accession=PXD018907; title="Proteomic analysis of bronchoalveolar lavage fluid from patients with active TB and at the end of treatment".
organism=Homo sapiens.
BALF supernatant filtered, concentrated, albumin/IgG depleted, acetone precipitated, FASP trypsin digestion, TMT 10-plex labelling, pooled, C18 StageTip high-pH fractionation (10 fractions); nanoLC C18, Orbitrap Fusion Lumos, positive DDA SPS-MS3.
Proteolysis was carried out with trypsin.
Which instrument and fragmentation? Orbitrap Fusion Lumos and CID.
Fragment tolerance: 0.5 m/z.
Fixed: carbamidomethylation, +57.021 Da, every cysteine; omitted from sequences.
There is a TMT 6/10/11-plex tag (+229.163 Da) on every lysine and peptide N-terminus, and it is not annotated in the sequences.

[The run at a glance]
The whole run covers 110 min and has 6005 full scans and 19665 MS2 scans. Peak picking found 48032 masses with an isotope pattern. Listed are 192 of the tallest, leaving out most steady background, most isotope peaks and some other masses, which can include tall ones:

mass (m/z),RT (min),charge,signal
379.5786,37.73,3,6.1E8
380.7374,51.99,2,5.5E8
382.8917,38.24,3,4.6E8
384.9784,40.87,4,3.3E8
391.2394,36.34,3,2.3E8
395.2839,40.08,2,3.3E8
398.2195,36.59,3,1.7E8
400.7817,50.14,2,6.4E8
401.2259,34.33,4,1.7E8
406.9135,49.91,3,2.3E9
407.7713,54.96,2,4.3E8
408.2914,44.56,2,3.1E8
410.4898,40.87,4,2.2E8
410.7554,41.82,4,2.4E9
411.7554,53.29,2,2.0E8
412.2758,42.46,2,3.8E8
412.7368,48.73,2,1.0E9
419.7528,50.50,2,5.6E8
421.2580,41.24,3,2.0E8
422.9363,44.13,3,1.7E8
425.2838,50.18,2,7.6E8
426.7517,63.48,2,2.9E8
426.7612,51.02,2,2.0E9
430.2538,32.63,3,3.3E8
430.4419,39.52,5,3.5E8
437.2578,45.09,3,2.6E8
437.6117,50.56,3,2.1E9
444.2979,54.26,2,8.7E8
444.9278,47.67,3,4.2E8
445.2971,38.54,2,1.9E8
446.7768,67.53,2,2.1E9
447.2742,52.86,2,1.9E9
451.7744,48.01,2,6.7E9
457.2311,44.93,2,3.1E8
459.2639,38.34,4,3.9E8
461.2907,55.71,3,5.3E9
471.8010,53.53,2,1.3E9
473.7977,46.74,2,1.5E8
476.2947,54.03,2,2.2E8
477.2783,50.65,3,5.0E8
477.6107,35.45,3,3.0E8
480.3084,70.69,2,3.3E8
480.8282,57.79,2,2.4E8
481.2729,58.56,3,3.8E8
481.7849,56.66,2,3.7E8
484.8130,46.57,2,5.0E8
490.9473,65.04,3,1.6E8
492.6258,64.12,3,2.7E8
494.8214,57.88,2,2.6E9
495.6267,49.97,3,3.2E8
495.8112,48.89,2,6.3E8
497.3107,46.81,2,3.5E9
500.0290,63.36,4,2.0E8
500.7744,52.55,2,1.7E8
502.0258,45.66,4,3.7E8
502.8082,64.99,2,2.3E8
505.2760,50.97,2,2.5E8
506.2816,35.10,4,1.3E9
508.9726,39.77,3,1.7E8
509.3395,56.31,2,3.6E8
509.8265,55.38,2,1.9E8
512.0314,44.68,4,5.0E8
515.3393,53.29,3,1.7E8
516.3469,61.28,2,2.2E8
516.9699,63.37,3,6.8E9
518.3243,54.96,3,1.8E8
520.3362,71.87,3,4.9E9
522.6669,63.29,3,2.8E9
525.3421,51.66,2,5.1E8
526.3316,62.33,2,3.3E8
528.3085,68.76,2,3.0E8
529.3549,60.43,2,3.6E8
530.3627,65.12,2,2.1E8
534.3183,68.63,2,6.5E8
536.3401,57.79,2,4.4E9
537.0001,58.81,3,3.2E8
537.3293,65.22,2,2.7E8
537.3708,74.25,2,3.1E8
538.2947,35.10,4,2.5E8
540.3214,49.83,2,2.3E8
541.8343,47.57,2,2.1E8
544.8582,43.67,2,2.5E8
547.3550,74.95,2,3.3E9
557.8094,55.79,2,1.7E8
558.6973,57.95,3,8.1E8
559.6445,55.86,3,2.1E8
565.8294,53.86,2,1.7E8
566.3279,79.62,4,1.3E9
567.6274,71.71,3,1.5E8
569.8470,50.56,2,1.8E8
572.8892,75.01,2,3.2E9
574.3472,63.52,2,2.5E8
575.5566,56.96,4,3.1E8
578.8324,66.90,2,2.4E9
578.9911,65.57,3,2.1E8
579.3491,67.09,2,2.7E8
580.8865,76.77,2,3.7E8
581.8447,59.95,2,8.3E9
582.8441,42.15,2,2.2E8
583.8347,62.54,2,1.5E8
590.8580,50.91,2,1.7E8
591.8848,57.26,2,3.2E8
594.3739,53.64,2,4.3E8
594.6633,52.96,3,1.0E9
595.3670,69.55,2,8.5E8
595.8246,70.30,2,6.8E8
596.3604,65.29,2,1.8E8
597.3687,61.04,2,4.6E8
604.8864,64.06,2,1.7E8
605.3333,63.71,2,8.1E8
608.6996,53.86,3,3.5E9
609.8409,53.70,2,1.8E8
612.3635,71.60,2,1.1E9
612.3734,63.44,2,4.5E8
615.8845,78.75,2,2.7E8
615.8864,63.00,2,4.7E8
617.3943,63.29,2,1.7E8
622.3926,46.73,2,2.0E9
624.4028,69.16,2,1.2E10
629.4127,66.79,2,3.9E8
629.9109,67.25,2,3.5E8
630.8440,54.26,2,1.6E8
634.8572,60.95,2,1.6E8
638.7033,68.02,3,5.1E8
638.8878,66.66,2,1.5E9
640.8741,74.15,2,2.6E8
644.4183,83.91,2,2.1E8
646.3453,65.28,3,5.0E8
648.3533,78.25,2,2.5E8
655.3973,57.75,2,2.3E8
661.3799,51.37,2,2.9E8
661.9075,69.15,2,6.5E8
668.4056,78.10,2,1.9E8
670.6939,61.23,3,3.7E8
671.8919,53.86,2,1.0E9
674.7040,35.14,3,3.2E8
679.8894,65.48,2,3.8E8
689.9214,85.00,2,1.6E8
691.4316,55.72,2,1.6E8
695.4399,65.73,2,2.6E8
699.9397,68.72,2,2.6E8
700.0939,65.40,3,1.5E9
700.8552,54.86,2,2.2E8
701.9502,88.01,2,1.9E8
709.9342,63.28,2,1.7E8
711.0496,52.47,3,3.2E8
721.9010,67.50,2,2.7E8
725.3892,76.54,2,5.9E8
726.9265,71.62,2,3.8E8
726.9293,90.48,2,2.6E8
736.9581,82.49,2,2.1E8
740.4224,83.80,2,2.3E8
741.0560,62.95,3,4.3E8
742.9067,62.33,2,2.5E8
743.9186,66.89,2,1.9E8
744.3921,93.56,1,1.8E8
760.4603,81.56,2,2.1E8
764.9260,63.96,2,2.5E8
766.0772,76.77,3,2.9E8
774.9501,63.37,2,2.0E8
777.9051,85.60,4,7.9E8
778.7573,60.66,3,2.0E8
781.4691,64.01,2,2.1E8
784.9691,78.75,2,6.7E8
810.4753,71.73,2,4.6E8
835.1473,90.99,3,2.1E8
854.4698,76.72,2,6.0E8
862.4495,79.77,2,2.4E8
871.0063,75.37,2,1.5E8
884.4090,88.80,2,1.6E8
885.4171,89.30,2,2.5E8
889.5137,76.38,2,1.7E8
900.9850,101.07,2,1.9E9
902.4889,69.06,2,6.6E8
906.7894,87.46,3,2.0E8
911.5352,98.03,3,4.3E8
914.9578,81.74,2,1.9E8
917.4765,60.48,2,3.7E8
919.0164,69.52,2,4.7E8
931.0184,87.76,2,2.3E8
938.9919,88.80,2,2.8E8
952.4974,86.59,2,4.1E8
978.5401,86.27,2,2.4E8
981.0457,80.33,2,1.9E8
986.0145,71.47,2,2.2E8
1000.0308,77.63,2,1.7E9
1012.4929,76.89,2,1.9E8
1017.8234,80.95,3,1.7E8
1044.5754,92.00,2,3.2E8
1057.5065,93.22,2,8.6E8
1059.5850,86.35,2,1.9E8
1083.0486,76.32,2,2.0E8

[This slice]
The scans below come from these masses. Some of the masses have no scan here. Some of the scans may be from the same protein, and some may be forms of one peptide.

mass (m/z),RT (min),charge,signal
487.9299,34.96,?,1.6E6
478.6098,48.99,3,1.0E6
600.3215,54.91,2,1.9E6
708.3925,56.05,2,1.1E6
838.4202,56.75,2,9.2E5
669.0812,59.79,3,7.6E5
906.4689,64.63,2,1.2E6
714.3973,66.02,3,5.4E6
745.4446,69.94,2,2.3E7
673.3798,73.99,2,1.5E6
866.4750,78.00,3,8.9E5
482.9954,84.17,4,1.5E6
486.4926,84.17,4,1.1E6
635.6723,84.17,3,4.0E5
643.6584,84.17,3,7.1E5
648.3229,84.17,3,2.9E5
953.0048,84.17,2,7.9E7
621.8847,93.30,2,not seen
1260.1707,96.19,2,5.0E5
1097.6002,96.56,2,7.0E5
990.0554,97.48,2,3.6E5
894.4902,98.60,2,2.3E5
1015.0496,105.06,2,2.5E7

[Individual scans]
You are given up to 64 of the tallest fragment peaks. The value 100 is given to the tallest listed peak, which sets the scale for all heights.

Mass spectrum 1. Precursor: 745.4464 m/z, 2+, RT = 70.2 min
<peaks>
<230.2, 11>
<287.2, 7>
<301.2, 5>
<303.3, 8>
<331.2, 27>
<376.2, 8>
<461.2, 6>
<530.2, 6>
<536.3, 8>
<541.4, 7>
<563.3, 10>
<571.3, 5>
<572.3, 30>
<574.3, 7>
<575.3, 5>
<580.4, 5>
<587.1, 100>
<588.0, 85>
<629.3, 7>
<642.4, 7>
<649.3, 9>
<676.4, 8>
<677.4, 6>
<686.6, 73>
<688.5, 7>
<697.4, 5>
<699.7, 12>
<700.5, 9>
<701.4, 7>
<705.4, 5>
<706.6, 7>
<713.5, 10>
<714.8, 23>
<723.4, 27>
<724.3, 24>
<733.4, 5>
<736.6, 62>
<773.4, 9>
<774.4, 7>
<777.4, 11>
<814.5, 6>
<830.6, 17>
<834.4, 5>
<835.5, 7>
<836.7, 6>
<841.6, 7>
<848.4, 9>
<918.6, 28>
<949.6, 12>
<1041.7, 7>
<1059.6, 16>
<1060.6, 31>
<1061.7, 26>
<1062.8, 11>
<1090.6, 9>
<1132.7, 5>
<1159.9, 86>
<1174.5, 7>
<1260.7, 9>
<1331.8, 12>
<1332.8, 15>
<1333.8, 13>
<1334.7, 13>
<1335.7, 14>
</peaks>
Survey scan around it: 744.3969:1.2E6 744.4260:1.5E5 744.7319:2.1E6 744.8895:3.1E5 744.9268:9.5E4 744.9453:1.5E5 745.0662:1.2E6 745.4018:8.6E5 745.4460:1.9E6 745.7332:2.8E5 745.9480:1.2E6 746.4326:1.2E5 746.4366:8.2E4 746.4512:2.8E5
Fragment ions:
m/z 301.2: b1
m/z 376.2: y1
m/z 536.3: y2
m/z 572.3: b4
m/z 629.3: b5
m/z 649.3: y3
m/z 736.6: precursor-18^2
m/z 841.6: b7
m/z 918.6: y6
m/z 1090.6: y8
Sequence: AVGDGIVLCK, 0.98

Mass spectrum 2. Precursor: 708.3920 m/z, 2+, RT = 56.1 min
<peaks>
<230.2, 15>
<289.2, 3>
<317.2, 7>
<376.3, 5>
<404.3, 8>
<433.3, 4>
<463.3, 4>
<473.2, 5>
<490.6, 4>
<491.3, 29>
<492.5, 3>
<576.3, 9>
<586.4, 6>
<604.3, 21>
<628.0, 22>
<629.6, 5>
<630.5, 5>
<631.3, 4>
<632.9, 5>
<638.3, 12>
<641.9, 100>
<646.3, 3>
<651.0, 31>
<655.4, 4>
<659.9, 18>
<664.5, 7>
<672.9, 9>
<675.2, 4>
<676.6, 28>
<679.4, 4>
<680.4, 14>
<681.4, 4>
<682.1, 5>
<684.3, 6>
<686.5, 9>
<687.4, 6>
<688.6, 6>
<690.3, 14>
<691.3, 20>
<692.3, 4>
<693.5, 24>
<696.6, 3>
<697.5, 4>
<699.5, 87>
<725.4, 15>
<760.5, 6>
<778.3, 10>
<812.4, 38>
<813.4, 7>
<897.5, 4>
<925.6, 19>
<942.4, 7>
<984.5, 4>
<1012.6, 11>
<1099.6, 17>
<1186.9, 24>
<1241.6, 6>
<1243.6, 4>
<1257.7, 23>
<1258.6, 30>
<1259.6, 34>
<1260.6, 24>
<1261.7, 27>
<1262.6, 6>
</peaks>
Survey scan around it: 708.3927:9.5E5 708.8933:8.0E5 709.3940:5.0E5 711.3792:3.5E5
Fragment ions:
m/z 289.2: a1
m/z 317.2: b1
m/z 376.3: a2
m/z 404.3: b2
m/z 491.3: y2 or b3
m/z 576.3: a4
m/z 586.4: b4-18
m/z 604.3: b4
m/z 638.3: y3
m/z 641.9: b8^2
m/z 691.3: b5
m/z 692.3: b5+i
m/z 699.5: precursor-18^2
m/z 725.4: y4
m/z 760.5: b6-18
m/z 778.3: b6
m/z 812.4: y5
m/z 813.4: y5+i
m/z 897.5: a7
m/z 925.6: y6
m/z 1012.6: y7
m/z 1099.6: y8
Sequence: SSSISSFKD, 0.99

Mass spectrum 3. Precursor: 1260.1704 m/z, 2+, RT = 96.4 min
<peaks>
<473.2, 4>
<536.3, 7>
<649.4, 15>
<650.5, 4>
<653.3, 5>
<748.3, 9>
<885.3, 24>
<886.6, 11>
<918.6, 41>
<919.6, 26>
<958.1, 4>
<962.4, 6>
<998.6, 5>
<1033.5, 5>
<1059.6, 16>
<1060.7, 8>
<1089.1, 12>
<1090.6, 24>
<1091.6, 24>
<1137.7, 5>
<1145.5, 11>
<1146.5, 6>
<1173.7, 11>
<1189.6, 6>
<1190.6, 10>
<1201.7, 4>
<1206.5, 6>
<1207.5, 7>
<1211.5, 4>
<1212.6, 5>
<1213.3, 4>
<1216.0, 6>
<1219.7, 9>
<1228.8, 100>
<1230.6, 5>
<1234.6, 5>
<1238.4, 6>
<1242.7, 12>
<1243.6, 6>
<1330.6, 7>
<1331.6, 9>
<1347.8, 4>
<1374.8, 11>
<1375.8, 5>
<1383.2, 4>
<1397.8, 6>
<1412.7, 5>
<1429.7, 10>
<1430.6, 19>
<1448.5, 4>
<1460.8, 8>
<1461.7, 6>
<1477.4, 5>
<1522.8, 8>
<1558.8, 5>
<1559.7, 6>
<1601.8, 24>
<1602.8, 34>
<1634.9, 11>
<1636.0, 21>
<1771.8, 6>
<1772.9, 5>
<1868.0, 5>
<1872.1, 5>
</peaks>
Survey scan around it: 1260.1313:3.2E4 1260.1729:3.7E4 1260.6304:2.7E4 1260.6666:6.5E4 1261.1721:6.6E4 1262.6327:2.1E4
Against scan 1, the neutral mass is about 1029.45 Da heavier. The peaks in common include scan 1's y2, y3, y6 and y8. Shifted by that mass: that scan's b1 to 1330.6 (b10 here), b4 to 1601.8 (b13 here).
Fragment ions:
m/z 536.3: y2
m/z 649.4: y3
m/z 650.5: y3+i
m/z 748.3: y4
m/z 885.3: b6
m/z 918.6: y6
m/z 919.6: y6+i
m/z 998.6: b7
m/z 1033.5: y7
m/z 1090.6: y8
m/z 1145.5: b8
m/z 1146.5: b8+i
m/z 1189.6: y9
m/z 1242.7: y10-18
m/z 1330.6: b10
m/z 1374.8: y11
m/z 1375.8: y11+i
m/z 1412.7: b11-17
m/z 1429.7: b11
m/z 1601.8: b13
m/z 1634.9: y13
m/z 1771.8: b15
m/z 1772.9: b15+i
Sequence: NPNTNDLFNAVGDGIVLCK, 0.99

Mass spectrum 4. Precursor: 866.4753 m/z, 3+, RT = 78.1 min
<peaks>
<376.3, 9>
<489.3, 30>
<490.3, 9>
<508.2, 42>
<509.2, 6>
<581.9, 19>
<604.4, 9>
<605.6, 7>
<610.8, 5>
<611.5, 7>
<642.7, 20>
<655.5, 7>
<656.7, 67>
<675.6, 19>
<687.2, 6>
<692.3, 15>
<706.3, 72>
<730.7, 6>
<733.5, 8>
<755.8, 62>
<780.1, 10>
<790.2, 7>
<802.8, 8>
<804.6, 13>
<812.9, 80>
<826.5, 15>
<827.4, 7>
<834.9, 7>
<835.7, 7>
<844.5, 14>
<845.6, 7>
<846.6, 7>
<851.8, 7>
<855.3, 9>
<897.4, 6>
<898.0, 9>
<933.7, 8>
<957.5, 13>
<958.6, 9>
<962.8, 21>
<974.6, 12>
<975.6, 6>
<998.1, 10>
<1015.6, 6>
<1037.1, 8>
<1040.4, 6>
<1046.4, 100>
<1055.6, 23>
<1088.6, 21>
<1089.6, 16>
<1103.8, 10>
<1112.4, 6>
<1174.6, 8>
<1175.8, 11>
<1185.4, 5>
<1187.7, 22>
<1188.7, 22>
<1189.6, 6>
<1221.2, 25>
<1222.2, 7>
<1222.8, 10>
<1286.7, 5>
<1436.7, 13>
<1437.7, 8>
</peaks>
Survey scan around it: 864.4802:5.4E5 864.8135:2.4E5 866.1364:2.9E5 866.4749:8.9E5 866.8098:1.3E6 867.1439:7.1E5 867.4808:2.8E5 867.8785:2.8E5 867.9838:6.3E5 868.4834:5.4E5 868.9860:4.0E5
Fragment ions:
m/z 376.3: y1
m/z 489.3: y2
m/z 490.3: y2+i
m/z 604.4: y3
m/z 656.7: b11^2
m/z 706.3: b12^2
m/z 733.5: y4
m/z 755.8: b13^2
m/z 804.6: y5
m/z 826.5: b7-18
m/z 844.5: b7
m/z 845.6: b7+i
m/z 897.4: b16^2
m/z 957.5: b8
m/z 958.6: b8+i
m/z 974.6: y7
m/z 975.6: y7+i
m/z 1046.4: b19-18^2 or b19-17^2
m/z 1088.6: y8
m/z 1089.6: y8+i
m/z 1174.6: b10
m/z 1187.7: y9
m/z 1286.7: y10
Sequence: ALNSASAIGCHVVNIGAEDLK, 0.99

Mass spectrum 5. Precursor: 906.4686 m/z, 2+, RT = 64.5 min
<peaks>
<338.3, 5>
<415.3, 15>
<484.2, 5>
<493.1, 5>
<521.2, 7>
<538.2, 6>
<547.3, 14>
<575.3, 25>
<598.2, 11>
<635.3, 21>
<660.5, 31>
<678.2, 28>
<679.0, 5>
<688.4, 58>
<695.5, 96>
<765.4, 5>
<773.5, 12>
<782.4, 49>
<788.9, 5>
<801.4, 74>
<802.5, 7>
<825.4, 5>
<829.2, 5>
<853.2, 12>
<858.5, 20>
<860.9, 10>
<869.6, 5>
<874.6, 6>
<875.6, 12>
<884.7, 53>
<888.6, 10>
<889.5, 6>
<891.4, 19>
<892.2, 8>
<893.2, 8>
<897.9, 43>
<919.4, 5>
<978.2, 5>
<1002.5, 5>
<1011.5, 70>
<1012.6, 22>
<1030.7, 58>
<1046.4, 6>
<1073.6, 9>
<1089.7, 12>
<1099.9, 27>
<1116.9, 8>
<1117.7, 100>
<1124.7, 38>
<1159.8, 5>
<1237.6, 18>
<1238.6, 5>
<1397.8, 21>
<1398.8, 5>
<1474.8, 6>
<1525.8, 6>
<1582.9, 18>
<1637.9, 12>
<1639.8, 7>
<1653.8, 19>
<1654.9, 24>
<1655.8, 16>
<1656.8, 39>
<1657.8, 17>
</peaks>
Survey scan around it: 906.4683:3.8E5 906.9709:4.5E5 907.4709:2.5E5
Fragment ions:
m/z 338.3: y2
m/z 415.3: b2
m/z 484.2: y3-17
m/z 547.3: a3
m/z 575.3: b3
m/z 598.2: y4
m/z 678.2: y5-17
m/z 688.4: b4
m/z 695.5: y5
m/z 765.4: y6-17
m/z 773.5: a5
m/z 782.4: y6
m/z 801.4: b5
m/z 802.5: b5+i
m/z 874.6: a6
m/z 897.9: precursor-18^2
m/z 1002.5: a7
m/z 1011.5: y8
m/z 1030.7: b7
m/z 1089.7: a8
m/z 1117.7: b8
m/z 1124.7: y9
m/z 1237.6: y10
m/z 1238.6: y10+i
m/z 1397.8: y11
m/z 1398.8: y11+i
m/z 1474.8: b11
m/z 1525.8: y12
m/z 1637.9: b12
Sequence: GQCLITQSPPYYR, 0.99

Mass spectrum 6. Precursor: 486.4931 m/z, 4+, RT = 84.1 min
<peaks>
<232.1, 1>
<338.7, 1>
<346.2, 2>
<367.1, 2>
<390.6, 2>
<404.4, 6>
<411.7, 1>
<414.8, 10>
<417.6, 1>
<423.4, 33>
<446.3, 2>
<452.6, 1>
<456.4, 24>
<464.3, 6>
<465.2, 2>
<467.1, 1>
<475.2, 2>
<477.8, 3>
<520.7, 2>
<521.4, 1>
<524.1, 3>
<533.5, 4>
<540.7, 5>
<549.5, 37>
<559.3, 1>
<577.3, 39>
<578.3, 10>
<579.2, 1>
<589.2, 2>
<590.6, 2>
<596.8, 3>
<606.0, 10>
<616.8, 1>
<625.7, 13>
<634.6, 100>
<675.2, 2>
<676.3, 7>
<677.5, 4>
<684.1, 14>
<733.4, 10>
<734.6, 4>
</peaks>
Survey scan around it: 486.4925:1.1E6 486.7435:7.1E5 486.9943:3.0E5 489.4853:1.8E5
Fragment ions:
m/z 464.3: b2
m/z 465.2: b2+i
m/z 520.7: y9^2
m/z 549.5: y10^2 or a3
m/z 577.3: b3
m/z 578.3: b3+i
m/z 596.8: y11-18^2
m/z 606.0: y11^2
m/z 625.7: y12-17^2 or y12-18^2
m/z 634.6: y12^2
m/z 676.3: b4
m/z 677.5: b4+i
m/z 684.1: y13^2
m/z 733.4: b5
m/z 734.6: b5+i
Sequence: FSLVGIGGQDLNEGNR plus a calcium ion in place of two protons (+37.947 Da), site not determined, 0.90

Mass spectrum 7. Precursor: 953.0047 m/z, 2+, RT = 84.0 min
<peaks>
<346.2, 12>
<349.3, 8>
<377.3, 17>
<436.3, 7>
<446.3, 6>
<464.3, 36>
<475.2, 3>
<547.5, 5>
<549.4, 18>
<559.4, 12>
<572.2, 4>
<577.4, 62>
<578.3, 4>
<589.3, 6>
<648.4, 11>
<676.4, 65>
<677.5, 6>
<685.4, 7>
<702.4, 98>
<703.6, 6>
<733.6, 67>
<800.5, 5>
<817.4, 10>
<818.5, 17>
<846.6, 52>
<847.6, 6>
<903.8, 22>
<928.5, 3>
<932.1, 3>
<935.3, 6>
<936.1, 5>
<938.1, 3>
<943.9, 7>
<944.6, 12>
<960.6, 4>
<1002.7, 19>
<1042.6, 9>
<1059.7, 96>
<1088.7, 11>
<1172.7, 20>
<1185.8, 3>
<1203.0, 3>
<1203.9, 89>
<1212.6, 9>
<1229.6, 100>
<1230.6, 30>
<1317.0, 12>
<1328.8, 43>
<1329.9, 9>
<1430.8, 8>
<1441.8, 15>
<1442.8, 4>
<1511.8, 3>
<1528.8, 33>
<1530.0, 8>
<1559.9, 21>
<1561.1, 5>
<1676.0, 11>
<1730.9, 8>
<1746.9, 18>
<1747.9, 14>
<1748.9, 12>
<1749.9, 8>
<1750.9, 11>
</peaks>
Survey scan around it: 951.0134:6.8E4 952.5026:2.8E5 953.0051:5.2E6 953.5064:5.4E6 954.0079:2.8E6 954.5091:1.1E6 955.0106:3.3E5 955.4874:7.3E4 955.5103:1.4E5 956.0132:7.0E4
Compared with scan 6, this peptide measures about 37.95 Da lighter. Recurring here: that scan's b2, b3, b4 and b5.
Fragment ions:
m/z 346.2: y3
m/z 349.3: a1
m/z 377.3: b1
m/z 436.3: a2
m/z 446.3: b2-18
m/z 464.3: b2
m/z 475.2: y4
m/z 549.4: a3
m/z 559.4: b3-18
m/z 572.2: y5-17
m/z 577.4: b3
m/z 578.3: b3+i
m/z 589.3: y5
m/z 648.4: a4
m/z 676.4: b4
m/z 677.5: b4+i
m/z 685.4: y6-17
m/z 702.4: y6
m/z 703.6: y6+i
m/z 733.6: b5
m/z 800.5: y7-17
m/z 817.4: y7
m/z 818.5: a6
m/z 846.6: b6
m/z 847.6: b6+i
m/z 903.8: b7
m/z 928.5: y8-17
m/z 960.6: b8
m/z 1002.7: y9
m/z 1042.6: y10-17
m/z 1059.7: y10
m/z 1088.7: b9
m/z 1172.7: y11
m/z 1185.8: b10-18
m/z 1203.9: b10
m/z 1212.6: y12-17
m/z 1229.6: y12
m/z 1230.6: y12+i
m/z 1328.8: y13
m/z 1329.9: y13+i
m/z 1430.8: b12
m/z 1441.8: y14
m/z 1442.8: y14+i
m/z 1511.8: y15-17
m/z 1528.8: y15
m/z 1530.0: y15+i
m/z 1559.9: b13
m/z 1561.1: b13+i
m/z 1730.9: b15
Sequence: FSLVGIGGQDLNEGNR, 0.99

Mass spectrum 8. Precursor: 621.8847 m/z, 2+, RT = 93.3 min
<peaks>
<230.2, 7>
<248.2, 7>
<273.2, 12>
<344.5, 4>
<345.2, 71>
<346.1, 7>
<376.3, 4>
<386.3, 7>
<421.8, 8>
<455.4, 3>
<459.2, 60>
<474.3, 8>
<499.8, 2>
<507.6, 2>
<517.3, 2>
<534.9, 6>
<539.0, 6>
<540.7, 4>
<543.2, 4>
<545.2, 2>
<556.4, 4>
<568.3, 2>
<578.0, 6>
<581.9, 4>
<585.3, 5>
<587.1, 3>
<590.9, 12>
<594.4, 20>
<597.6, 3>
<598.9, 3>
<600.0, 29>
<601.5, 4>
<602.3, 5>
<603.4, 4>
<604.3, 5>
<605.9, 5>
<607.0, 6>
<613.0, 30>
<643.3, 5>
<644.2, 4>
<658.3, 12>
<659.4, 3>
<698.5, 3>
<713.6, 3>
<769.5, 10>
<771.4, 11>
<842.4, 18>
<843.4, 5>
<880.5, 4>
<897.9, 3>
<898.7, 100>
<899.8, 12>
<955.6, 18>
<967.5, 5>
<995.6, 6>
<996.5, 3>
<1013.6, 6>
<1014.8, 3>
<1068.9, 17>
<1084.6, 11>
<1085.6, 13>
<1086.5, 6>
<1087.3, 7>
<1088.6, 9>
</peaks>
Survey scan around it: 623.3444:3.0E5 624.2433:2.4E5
Fragment ions:
m/z 345.2: b1
m/z 455.4: y4-17
m/z 474.3: b2
m/z 517.3: a3
m/z 568.3: y5-17
m/z 585.3: y5
m/z 613.0: precursor-18^2
m/z 658.3: b4
m/z 659.4: b4+i
m/z 698.5: y6
m/z 769.5: y7
m/z 771.4: b5
m/z 842.4: b6
m/z 843.4: b6+i
m/z 880.5: y8-18
m/z 898.7: y8
m/z 899.8: y8+i
m/z 955.6: b7
Sequence: N[Deamidated]EALIALLR, 0.99

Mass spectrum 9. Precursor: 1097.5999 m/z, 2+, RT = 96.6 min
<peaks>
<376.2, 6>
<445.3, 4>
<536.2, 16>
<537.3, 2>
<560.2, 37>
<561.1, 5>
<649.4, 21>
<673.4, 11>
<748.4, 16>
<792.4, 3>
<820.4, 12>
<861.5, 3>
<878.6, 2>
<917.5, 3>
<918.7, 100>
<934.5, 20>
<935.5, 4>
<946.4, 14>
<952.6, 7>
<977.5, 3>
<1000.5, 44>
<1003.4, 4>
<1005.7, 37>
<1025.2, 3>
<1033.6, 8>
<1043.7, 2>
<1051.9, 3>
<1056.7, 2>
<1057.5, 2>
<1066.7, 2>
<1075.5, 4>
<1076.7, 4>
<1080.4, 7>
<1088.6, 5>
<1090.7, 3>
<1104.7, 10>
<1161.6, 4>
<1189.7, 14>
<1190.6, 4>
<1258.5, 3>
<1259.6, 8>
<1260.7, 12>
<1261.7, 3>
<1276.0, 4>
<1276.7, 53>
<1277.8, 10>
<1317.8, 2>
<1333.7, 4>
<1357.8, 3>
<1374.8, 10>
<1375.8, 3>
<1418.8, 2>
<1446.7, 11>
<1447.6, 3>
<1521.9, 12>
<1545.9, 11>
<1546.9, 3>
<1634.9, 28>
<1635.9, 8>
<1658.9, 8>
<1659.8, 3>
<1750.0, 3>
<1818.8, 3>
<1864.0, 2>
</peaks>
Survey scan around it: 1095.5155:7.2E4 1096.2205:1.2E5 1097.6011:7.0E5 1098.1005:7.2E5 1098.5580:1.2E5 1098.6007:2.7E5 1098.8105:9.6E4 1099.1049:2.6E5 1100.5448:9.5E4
Relative to scan 3, the neutral mass is about 325.14 Da lighter. The peaks in common include scan 3's y3, y4, y6, y7, y8, y9, y11 and y13. Moved by the same mass: that scan's b6 to 560.2 (b3 here), b7 to 673.4 (b4 here), b8 to 820.4 (b5 here), b10 to 1005.7 (b7 here), b11 to 1104.7 (b8 here).
Fragment ions:
m/z 376.2: y1
m/z 445.3: b2
m/z 536.2: y2
m/z 537.3: y2+i
m/z 560.2: b3
m/z 561.1: b3+i
m/z 649.4: y3
m/z 673.4: b4
m/z 748.4: y4
m/z 792.4: a5
m/z 820.4: b5
m/z 861.5: y5
m/z 917.5: b6-17
m/z 918.7: y6
m/z 934.5: b6
m/z 935.5: b6+i
m/z 977.5: a7
m/z 1005.7: b7
m/z 1033.6: y7
m/z 1088.6: precursor-18^2
m/z 1090.7: y8
m/z 1104.7: b8
m/z 1161.6: b9
m/z 1189.7: y9
m/z 1190.6: y9+i
m/z 1259.6: b10-17
m/z 1260.7: y10
m/z 1261.7: y10+i
m/z 1276.7: b10
m/z 1277.8: b10+i
m/z 1333.7: b11
m/z 1357.8: y11-17
m/z 1374.8: y11
m/z 1375.8: y11+i
m/z 1418.8: a12
m/z 1446.7: b12
m/z 1447.6: b12+i
m/z 1521.9: y12
m/z 1545.9: b13
m/z 1546.9: b13+i
m/z 1634.9: y13
m/z 1635.9: y13+i
m/z 1658.9: b14
m/z 1659.8: b14+i
m/z 1750.0: y14
m/z 1818.8: b15
m/z 1864.0: y15
Sequence: TNDLFNAVGDGIVLCK, 0.99

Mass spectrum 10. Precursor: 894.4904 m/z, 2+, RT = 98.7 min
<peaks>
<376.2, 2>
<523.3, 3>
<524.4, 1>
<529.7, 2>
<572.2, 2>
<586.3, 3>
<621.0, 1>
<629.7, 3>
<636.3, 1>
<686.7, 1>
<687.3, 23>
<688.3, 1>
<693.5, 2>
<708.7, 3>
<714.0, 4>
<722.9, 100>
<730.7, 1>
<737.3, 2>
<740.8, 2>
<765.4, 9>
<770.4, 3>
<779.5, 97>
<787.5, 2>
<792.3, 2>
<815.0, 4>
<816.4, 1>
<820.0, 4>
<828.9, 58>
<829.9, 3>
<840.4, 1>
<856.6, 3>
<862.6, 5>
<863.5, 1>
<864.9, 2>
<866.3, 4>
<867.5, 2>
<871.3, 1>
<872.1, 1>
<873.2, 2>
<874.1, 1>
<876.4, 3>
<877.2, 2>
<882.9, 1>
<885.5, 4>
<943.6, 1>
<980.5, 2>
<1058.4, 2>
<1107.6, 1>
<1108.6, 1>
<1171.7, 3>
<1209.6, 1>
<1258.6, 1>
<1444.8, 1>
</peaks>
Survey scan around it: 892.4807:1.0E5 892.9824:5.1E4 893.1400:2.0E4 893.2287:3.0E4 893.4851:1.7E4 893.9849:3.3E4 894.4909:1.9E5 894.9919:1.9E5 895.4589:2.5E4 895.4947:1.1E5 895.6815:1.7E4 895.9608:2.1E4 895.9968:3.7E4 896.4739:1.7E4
Fragment ions:
m/z 529.7: b7^2
m/z 586.3: b8^2
m/z 687.3: b10^2
m/z 722.9: b11^2
m/z 779.5: b12^2
m/z 828.9: b13^2
m/z 856.6: b5
m/z 885.5: precursor-18^2
m/z 1171.7: b8
Sequence: VNHLYSDLSDALVI, 0.99

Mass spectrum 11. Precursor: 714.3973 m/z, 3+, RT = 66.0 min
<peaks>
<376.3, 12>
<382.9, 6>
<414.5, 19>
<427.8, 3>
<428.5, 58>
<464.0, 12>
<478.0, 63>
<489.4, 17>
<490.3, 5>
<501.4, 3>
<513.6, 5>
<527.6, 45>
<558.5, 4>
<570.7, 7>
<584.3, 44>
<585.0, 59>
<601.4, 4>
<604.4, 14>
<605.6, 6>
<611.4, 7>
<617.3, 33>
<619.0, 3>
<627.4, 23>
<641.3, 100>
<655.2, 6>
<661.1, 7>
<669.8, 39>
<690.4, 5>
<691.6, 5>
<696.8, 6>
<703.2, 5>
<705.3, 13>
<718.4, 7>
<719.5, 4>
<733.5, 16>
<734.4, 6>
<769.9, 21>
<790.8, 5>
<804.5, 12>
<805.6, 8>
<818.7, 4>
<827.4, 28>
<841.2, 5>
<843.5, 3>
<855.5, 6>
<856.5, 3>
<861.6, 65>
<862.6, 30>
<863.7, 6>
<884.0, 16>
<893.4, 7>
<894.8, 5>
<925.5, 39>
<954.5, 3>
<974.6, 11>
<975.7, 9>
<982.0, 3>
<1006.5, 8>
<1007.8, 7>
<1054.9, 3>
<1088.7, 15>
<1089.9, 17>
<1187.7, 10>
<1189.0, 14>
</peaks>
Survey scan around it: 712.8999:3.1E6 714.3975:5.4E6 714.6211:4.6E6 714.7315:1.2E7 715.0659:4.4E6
Relative to scan 4, the neutral mass is about 456.23 Da lighter. The peaks in common include that scan's y1, y2, y3, y4, y5, y7, y8 and y9. Moved by the same mass, divided by the ion's charge: scan 4's b8 to 501.4 (b3 here), b10 to 718.4 (b5 here), b11^2 to 428.5 (b6^2 here), b12^2 to 478.0 (b7^2 here), b13^2 to 527.6 (b8^2 here).
Fragment ions:
m/z 376.3: y1
m/z 428.5: b6^2
m/z 478.0: b7^2
m/z 489.4: y2
m/z 490.3: y2+i
m/z 501.4: b3
m/z 527.6: b8^2
m/z 584.3: b9^2
m/z 604.4: y3
m/z 605.6: y3+i
m/z 641.3: b10^2
m/z 669.8: b11^2
m/z 690.4: a5
m/z 705.3: b12^2
m/z 718.4: b5
m/z 733.5: y4
m/z 734.4: y4+i
m/z 769.9: b13^2
m/z 804.5: y5
m/z 805.6: y5+i
m/z 843.5: y6-18
m/z 855.5: b6
m/z 856.5: b6+i
m/z 861.6: y6
m/z 862.6: y6+i
m/z 954.5: b7
m/z 974.6: y7
m/z 1088.7: y8
m/z 1187.7: y9
Sequence: SAIGCHVVNIGAEDLK, 0.99

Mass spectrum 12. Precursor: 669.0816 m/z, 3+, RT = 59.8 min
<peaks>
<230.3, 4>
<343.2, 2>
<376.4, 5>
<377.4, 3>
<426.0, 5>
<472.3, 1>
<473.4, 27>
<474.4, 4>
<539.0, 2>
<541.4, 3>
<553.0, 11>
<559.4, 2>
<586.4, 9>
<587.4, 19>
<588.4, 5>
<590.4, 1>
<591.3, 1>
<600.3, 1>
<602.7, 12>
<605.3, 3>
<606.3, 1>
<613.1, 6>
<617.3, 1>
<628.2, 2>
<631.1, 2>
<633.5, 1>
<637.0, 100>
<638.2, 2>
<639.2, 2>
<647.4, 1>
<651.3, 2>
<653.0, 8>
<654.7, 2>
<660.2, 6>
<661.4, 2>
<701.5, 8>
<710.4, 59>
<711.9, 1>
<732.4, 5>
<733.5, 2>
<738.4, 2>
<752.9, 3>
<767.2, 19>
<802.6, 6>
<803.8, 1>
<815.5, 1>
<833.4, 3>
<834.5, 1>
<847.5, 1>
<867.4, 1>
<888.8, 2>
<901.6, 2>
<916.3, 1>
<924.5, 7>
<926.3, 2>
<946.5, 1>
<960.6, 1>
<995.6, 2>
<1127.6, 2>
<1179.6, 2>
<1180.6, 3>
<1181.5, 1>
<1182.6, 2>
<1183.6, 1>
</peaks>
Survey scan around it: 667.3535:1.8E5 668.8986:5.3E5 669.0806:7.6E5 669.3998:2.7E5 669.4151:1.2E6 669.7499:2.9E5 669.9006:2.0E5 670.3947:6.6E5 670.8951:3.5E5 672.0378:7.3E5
Fragment ions:
m/z 376.4: y1
m/z 473.4: y2
m/z 474.4: y2+i
m/z 553.0: b6^2
m/z 586.4: y3
m/z 587.4: b1
m/z 588.4: b1+i
m/z 602.7: b7^2
m/z 613.1: y9^2
m/z 653.0: b8^2
m/z 701.5: y4
m/z 710.4: b9^2 or y11^2
m/z 767.2: b10^2
m/z 802.6: y5
m/z 901.6: y6
Sequence: KPPPPEVTDLPK, 0.99

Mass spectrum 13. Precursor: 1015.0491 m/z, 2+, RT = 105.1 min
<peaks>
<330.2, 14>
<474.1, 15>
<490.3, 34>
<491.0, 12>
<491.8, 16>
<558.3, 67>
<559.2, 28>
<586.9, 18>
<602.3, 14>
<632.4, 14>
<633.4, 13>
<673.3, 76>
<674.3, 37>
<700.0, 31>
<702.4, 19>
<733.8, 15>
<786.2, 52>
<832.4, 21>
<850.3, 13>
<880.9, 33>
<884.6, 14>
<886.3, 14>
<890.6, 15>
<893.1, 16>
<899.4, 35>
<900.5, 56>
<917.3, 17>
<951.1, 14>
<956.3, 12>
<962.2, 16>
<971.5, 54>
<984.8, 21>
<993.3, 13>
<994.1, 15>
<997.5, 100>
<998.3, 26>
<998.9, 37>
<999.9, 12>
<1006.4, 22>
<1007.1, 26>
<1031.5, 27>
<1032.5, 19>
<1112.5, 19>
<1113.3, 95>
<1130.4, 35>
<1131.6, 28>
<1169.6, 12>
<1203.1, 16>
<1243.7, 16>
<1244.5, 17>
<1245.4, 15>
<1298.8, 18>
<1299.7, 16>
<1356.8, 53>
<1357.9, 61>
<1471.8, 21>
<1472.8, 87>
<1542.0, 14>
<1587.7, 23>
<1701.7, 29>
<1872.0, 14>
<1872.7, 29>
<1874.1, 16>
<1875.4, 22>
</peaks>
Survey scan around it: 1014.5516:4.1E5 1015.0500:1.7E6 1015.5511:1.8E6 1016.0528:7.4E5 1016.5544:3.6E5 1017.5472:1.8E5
Fragment ions:
m/z 558.3: b3
m/z 559.2: b3+i
m/z 632.4: y5
m/z 673.3: b4
m/z 674.3: b4+i
m/z 786.2: b5
m/z 899.4: b6
m/z 917.3: y7
m/z 1006.4: precursor-18^2
m/z 1031.5: y8
m/z 1032.5: y8+i
m/z 1112.5: b8 or y9-18
m/z 1130.4: y9
m/z 1131.6: y9+i
m/z 1243.7: y10
m/z 1298.8: b9
m/z 1299.7: b9+i
m/z 1356.8: y11
m/z 1471.8: y12
Sequence: VNDDIIVNWVNETLR, 0.99

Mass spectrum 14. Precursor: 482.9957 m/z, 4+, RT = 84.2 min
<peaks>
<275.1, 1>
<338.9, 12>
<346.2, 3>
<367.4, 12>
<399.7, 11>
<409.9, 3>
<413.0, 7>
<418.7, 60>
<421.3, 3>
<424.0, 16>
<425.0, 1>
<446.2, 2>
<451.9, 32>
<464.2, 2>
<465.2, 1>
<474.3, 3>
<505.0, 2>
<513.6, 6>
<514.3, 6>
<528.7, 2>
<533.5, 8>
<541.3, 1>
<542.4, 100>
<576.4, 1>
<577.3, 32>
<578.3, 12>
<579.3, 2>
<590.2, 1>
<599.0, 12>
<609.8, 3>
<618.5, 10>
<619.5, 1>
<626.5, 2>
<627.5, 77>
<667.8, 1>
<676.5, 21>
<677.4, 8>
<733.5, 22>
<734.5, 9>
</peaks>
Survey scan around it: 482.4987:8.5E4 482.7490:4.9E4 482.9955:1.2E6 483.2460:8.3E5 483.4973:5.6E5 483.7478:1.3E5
Against scan 7, the neutral mass is about 23.96 Da heavier. The peaks in common include that scan's b3, b4 and y3.
Fragment ions:
m/z 338.9: b4^2
m/z 346.2: y3
m/z 367.4: b5^2
m/z 421.3: y7^2
m/z 424.0: b6^2
m/z 513.6: y9^2
m/z 542.4: y10^2
m/z 577.3: b3
m/z 578.3: b3+i
m/z 599.0: y11^2
m/z 618.5: y12-18^2
m/z 627.5: y12^2
m/z 676.5: b4
m/z 677.4: b4+i
m/z 733.5: b5 or y14^2
Sequence: FSLVGIGGQDLNEGNR, carrying an aluminium ion in place of three protons (+23.958 Da) at an undetermined site, 0.90

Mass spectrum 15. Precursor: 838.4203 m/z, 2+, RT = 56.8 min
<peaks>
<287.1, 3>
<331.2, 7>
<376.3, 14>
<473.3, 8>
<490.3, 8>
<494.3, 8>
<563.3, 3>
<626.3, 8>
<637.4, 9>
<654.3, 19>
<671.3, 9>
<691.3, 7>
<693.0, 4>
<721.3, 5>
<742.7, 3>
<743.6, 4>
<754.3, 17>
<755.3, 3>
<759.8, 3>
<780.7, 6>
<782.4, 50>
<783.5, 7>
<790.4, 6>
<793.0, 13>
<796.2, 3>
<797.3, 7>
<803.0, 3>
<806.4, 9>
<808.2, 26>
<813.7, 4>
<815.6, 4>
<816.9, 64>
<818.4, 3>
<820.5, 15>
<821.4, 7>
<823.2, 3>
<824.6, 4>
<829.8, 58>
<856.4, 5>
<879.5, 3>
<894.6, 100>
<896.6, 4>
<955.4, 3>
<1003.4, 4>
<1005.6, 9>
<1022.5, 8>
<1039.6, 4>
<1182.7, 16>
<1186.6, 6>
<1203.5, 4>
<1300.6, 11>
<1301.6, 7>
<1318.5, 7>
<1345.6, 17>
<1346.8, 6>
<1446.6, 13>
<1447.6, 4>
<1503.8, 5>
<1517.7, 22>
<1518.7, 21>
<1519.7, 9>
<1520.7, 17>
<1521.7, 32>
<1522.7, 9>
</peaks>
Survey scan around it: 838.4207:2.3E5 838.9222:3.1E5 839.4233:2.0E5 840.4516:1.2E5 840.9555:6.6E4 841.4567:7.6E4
Fragment ions:
m/z 331.2: b1
m/z 376.3: y1
m/z 473.3: y2-17
m/z 490.3: y2
m/z 494.3: b2
m/z 626.3: a3
m/z 637.4: y3
m/z 654.3: b3
m/z 754.3: a4
m/z 782.4: b4
m/z 783.5: b4+i
m/z 797.3: y4
m/z 829.8: precursor-18^2
m/z 879.5: b5
m/z 894.6: y5
m/z 1005.6: y6-17
m/z 1022.5: y6
m/z 1039.6: b6
m/z 1182.7: y7
m/z 1186.6: b7
m/z 1300.6: b8
m/z 1301.6: b8+i
m/z 1345.6: y8
m/z 1346.8: y8+i
Sequence: TYCQPCFNK, 0.99

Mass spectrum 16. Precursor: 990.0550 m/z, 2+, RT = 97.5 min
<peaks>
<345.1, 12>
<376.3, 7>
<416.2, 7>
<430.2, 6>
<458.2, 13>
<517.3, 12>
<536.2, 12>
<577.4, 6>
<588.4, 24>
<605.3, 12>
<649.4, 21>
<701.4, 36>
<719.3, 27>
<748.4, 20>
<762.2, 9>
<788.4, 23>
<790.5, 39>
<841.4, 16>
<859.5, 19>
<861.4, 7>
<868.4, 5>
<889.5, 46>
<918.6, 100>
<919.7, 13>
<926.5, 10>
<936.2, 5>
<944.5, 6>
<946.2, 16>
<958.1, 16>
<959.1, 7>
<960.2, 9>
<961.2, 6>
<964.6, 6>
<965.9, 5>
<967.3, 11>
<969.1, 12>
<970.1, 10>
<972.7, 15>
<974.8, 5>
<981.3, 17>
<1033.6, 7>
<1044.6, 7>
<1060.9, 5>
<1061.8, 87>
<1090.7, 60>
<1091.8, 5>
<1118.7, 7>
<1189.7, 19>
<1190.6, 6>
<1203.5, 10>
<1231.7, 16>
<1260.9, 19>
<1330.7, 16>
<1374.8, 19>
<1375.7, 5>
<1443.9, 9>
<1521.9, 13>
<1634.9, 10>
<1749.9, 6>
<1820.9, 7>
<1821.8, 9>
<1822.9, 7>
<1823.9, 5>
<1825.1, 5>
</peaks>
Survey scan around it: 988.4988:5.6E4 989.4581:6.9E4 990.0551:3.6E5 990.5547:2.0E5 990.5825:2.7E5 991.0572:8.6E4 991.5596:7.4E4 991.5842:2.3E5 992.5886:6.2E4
Compared with scan 9, the neutral mass is about 215.09 Da lighter. Shared peaks include scan 9's y6, y7, y8, y9, y10, y11, y12 and y13. Moved by the same mass: that scan's b3 to 345.1 (b1 here), b4 to 458.2 (b2 here), b5 to 605.3 (b3 here), b6 to 719.3 (b4 here), b7 to 790.5 (b5 here).
Fragment ions:
m/z 345.1: b1
m/z 376.3: y1
m/z 430.2: a2
m/z 458.2: b2
m/z 517.3: y7^2
m/z 536.2: y2
m/z 577.4: a3
m/z 588.4: b3-17
m/z 605.3: b3
m/z 649.4: y3
m/z 701.4: b4-18
m/z 719.3: b4
m/z 748.4: y4
m/z 790.5: b5
m/z 889.5: b6
m/z 918.6: y6
m/z 919.7: y6+i
m/z 981.3: precursor-18^2
m/z 1033.6: y7
m/z 1044.6: b8-17
m/z 1090.7: y8
m/z 1091.8: y8+i
m/z 1118.7: b9
m/z 1189.7: y9
m/z 1190.6: y9+i
m/z 1231.7: b10
m/z 1260.9: y10
m/z 1330.7: b11
m/z 1374.8: y11
m/z 1375.7: y11+i
m/z 1443.9: b12
m/z 1521.9: y12
m/z 1634.9: y13
Sequence: DLFNAVGDGIVLCK, 0.99

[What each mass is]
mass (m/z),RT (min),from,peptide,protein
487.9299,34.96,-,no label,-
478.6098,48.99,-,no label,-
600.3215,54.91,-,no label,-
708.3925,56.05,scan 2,SSSISSFKD,LCP1
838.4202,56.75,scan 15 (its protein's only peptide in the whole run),TYCQPCFNK,LPXN (rests on one peptide)
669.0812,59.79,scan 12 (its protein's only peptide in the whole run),KPPPPEVTDLPK,PRAM1 (rests on one peptide)
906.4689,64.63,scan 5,GQCLITQSPPYYR,HABP2
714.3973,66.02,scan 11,SAIGCHVVNIGAEDLK,LCP1
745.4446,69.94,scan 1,AVGDGIVLCK,LCP1 (or a close relative)
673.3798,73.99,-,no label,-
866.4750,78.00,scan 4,ALNSASAIGCHVVNIGAEDLK,LCP1
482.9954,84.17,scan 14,FSLVGIGGQDLNEGNR with an aluminium ion in place of three protons (+23.958 Da) (unlocalised),LCP1
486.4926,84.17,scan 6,FSLVGIGGQDLNEGNR + a calcium ion in place of two protons (+37.947 Da) (site open),LCP1
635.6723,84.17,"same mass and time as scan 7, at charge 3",FSLVGIGGQDLNEGNR,LCP1
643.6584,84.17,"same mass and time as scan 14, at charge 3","FSLVGIGGQDLNEGNR, carrying an aluminium ion in place of three protons (+23.958 Da) at an undetermined site",LCP1
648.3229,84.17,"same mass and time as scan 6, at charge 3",FSLVGIGGQDLNEGNR with a calcium ion in place of two protons (+37.947 Da); the site is not settled,LCP1
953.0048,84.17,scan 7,FSLVGIGGQDLNEGNR,LCP1
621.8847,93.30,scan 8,N[Deamidated]EALIALLR,LCP1
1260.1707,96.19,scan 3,NPNTNDLFNAVGDGIVLCK,LCP1
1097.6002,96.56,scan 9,TNDLFNAVGDGIVLCK,LCP1
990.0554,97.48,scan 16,DLFNAVGDGIVLCK,LCP1
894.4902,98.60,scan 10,VNHLYSDLSDALVI,LCP1
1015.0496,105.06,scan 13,VNDDIIVNWVNETLR,LCP1

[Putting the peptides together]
- Scans 1, 2, 3, 4, 6, 7, 8, 9, 10, 11, 13, 14 and 16: 11 peptides of Plastin-2 (LCP1, P13796). These scans cover residues 147-165, 197-217, 245-253, 413-426, 473-488, 516-530 and 535-543 of its 627 residues. 1 of the peptides could also come from a close relative.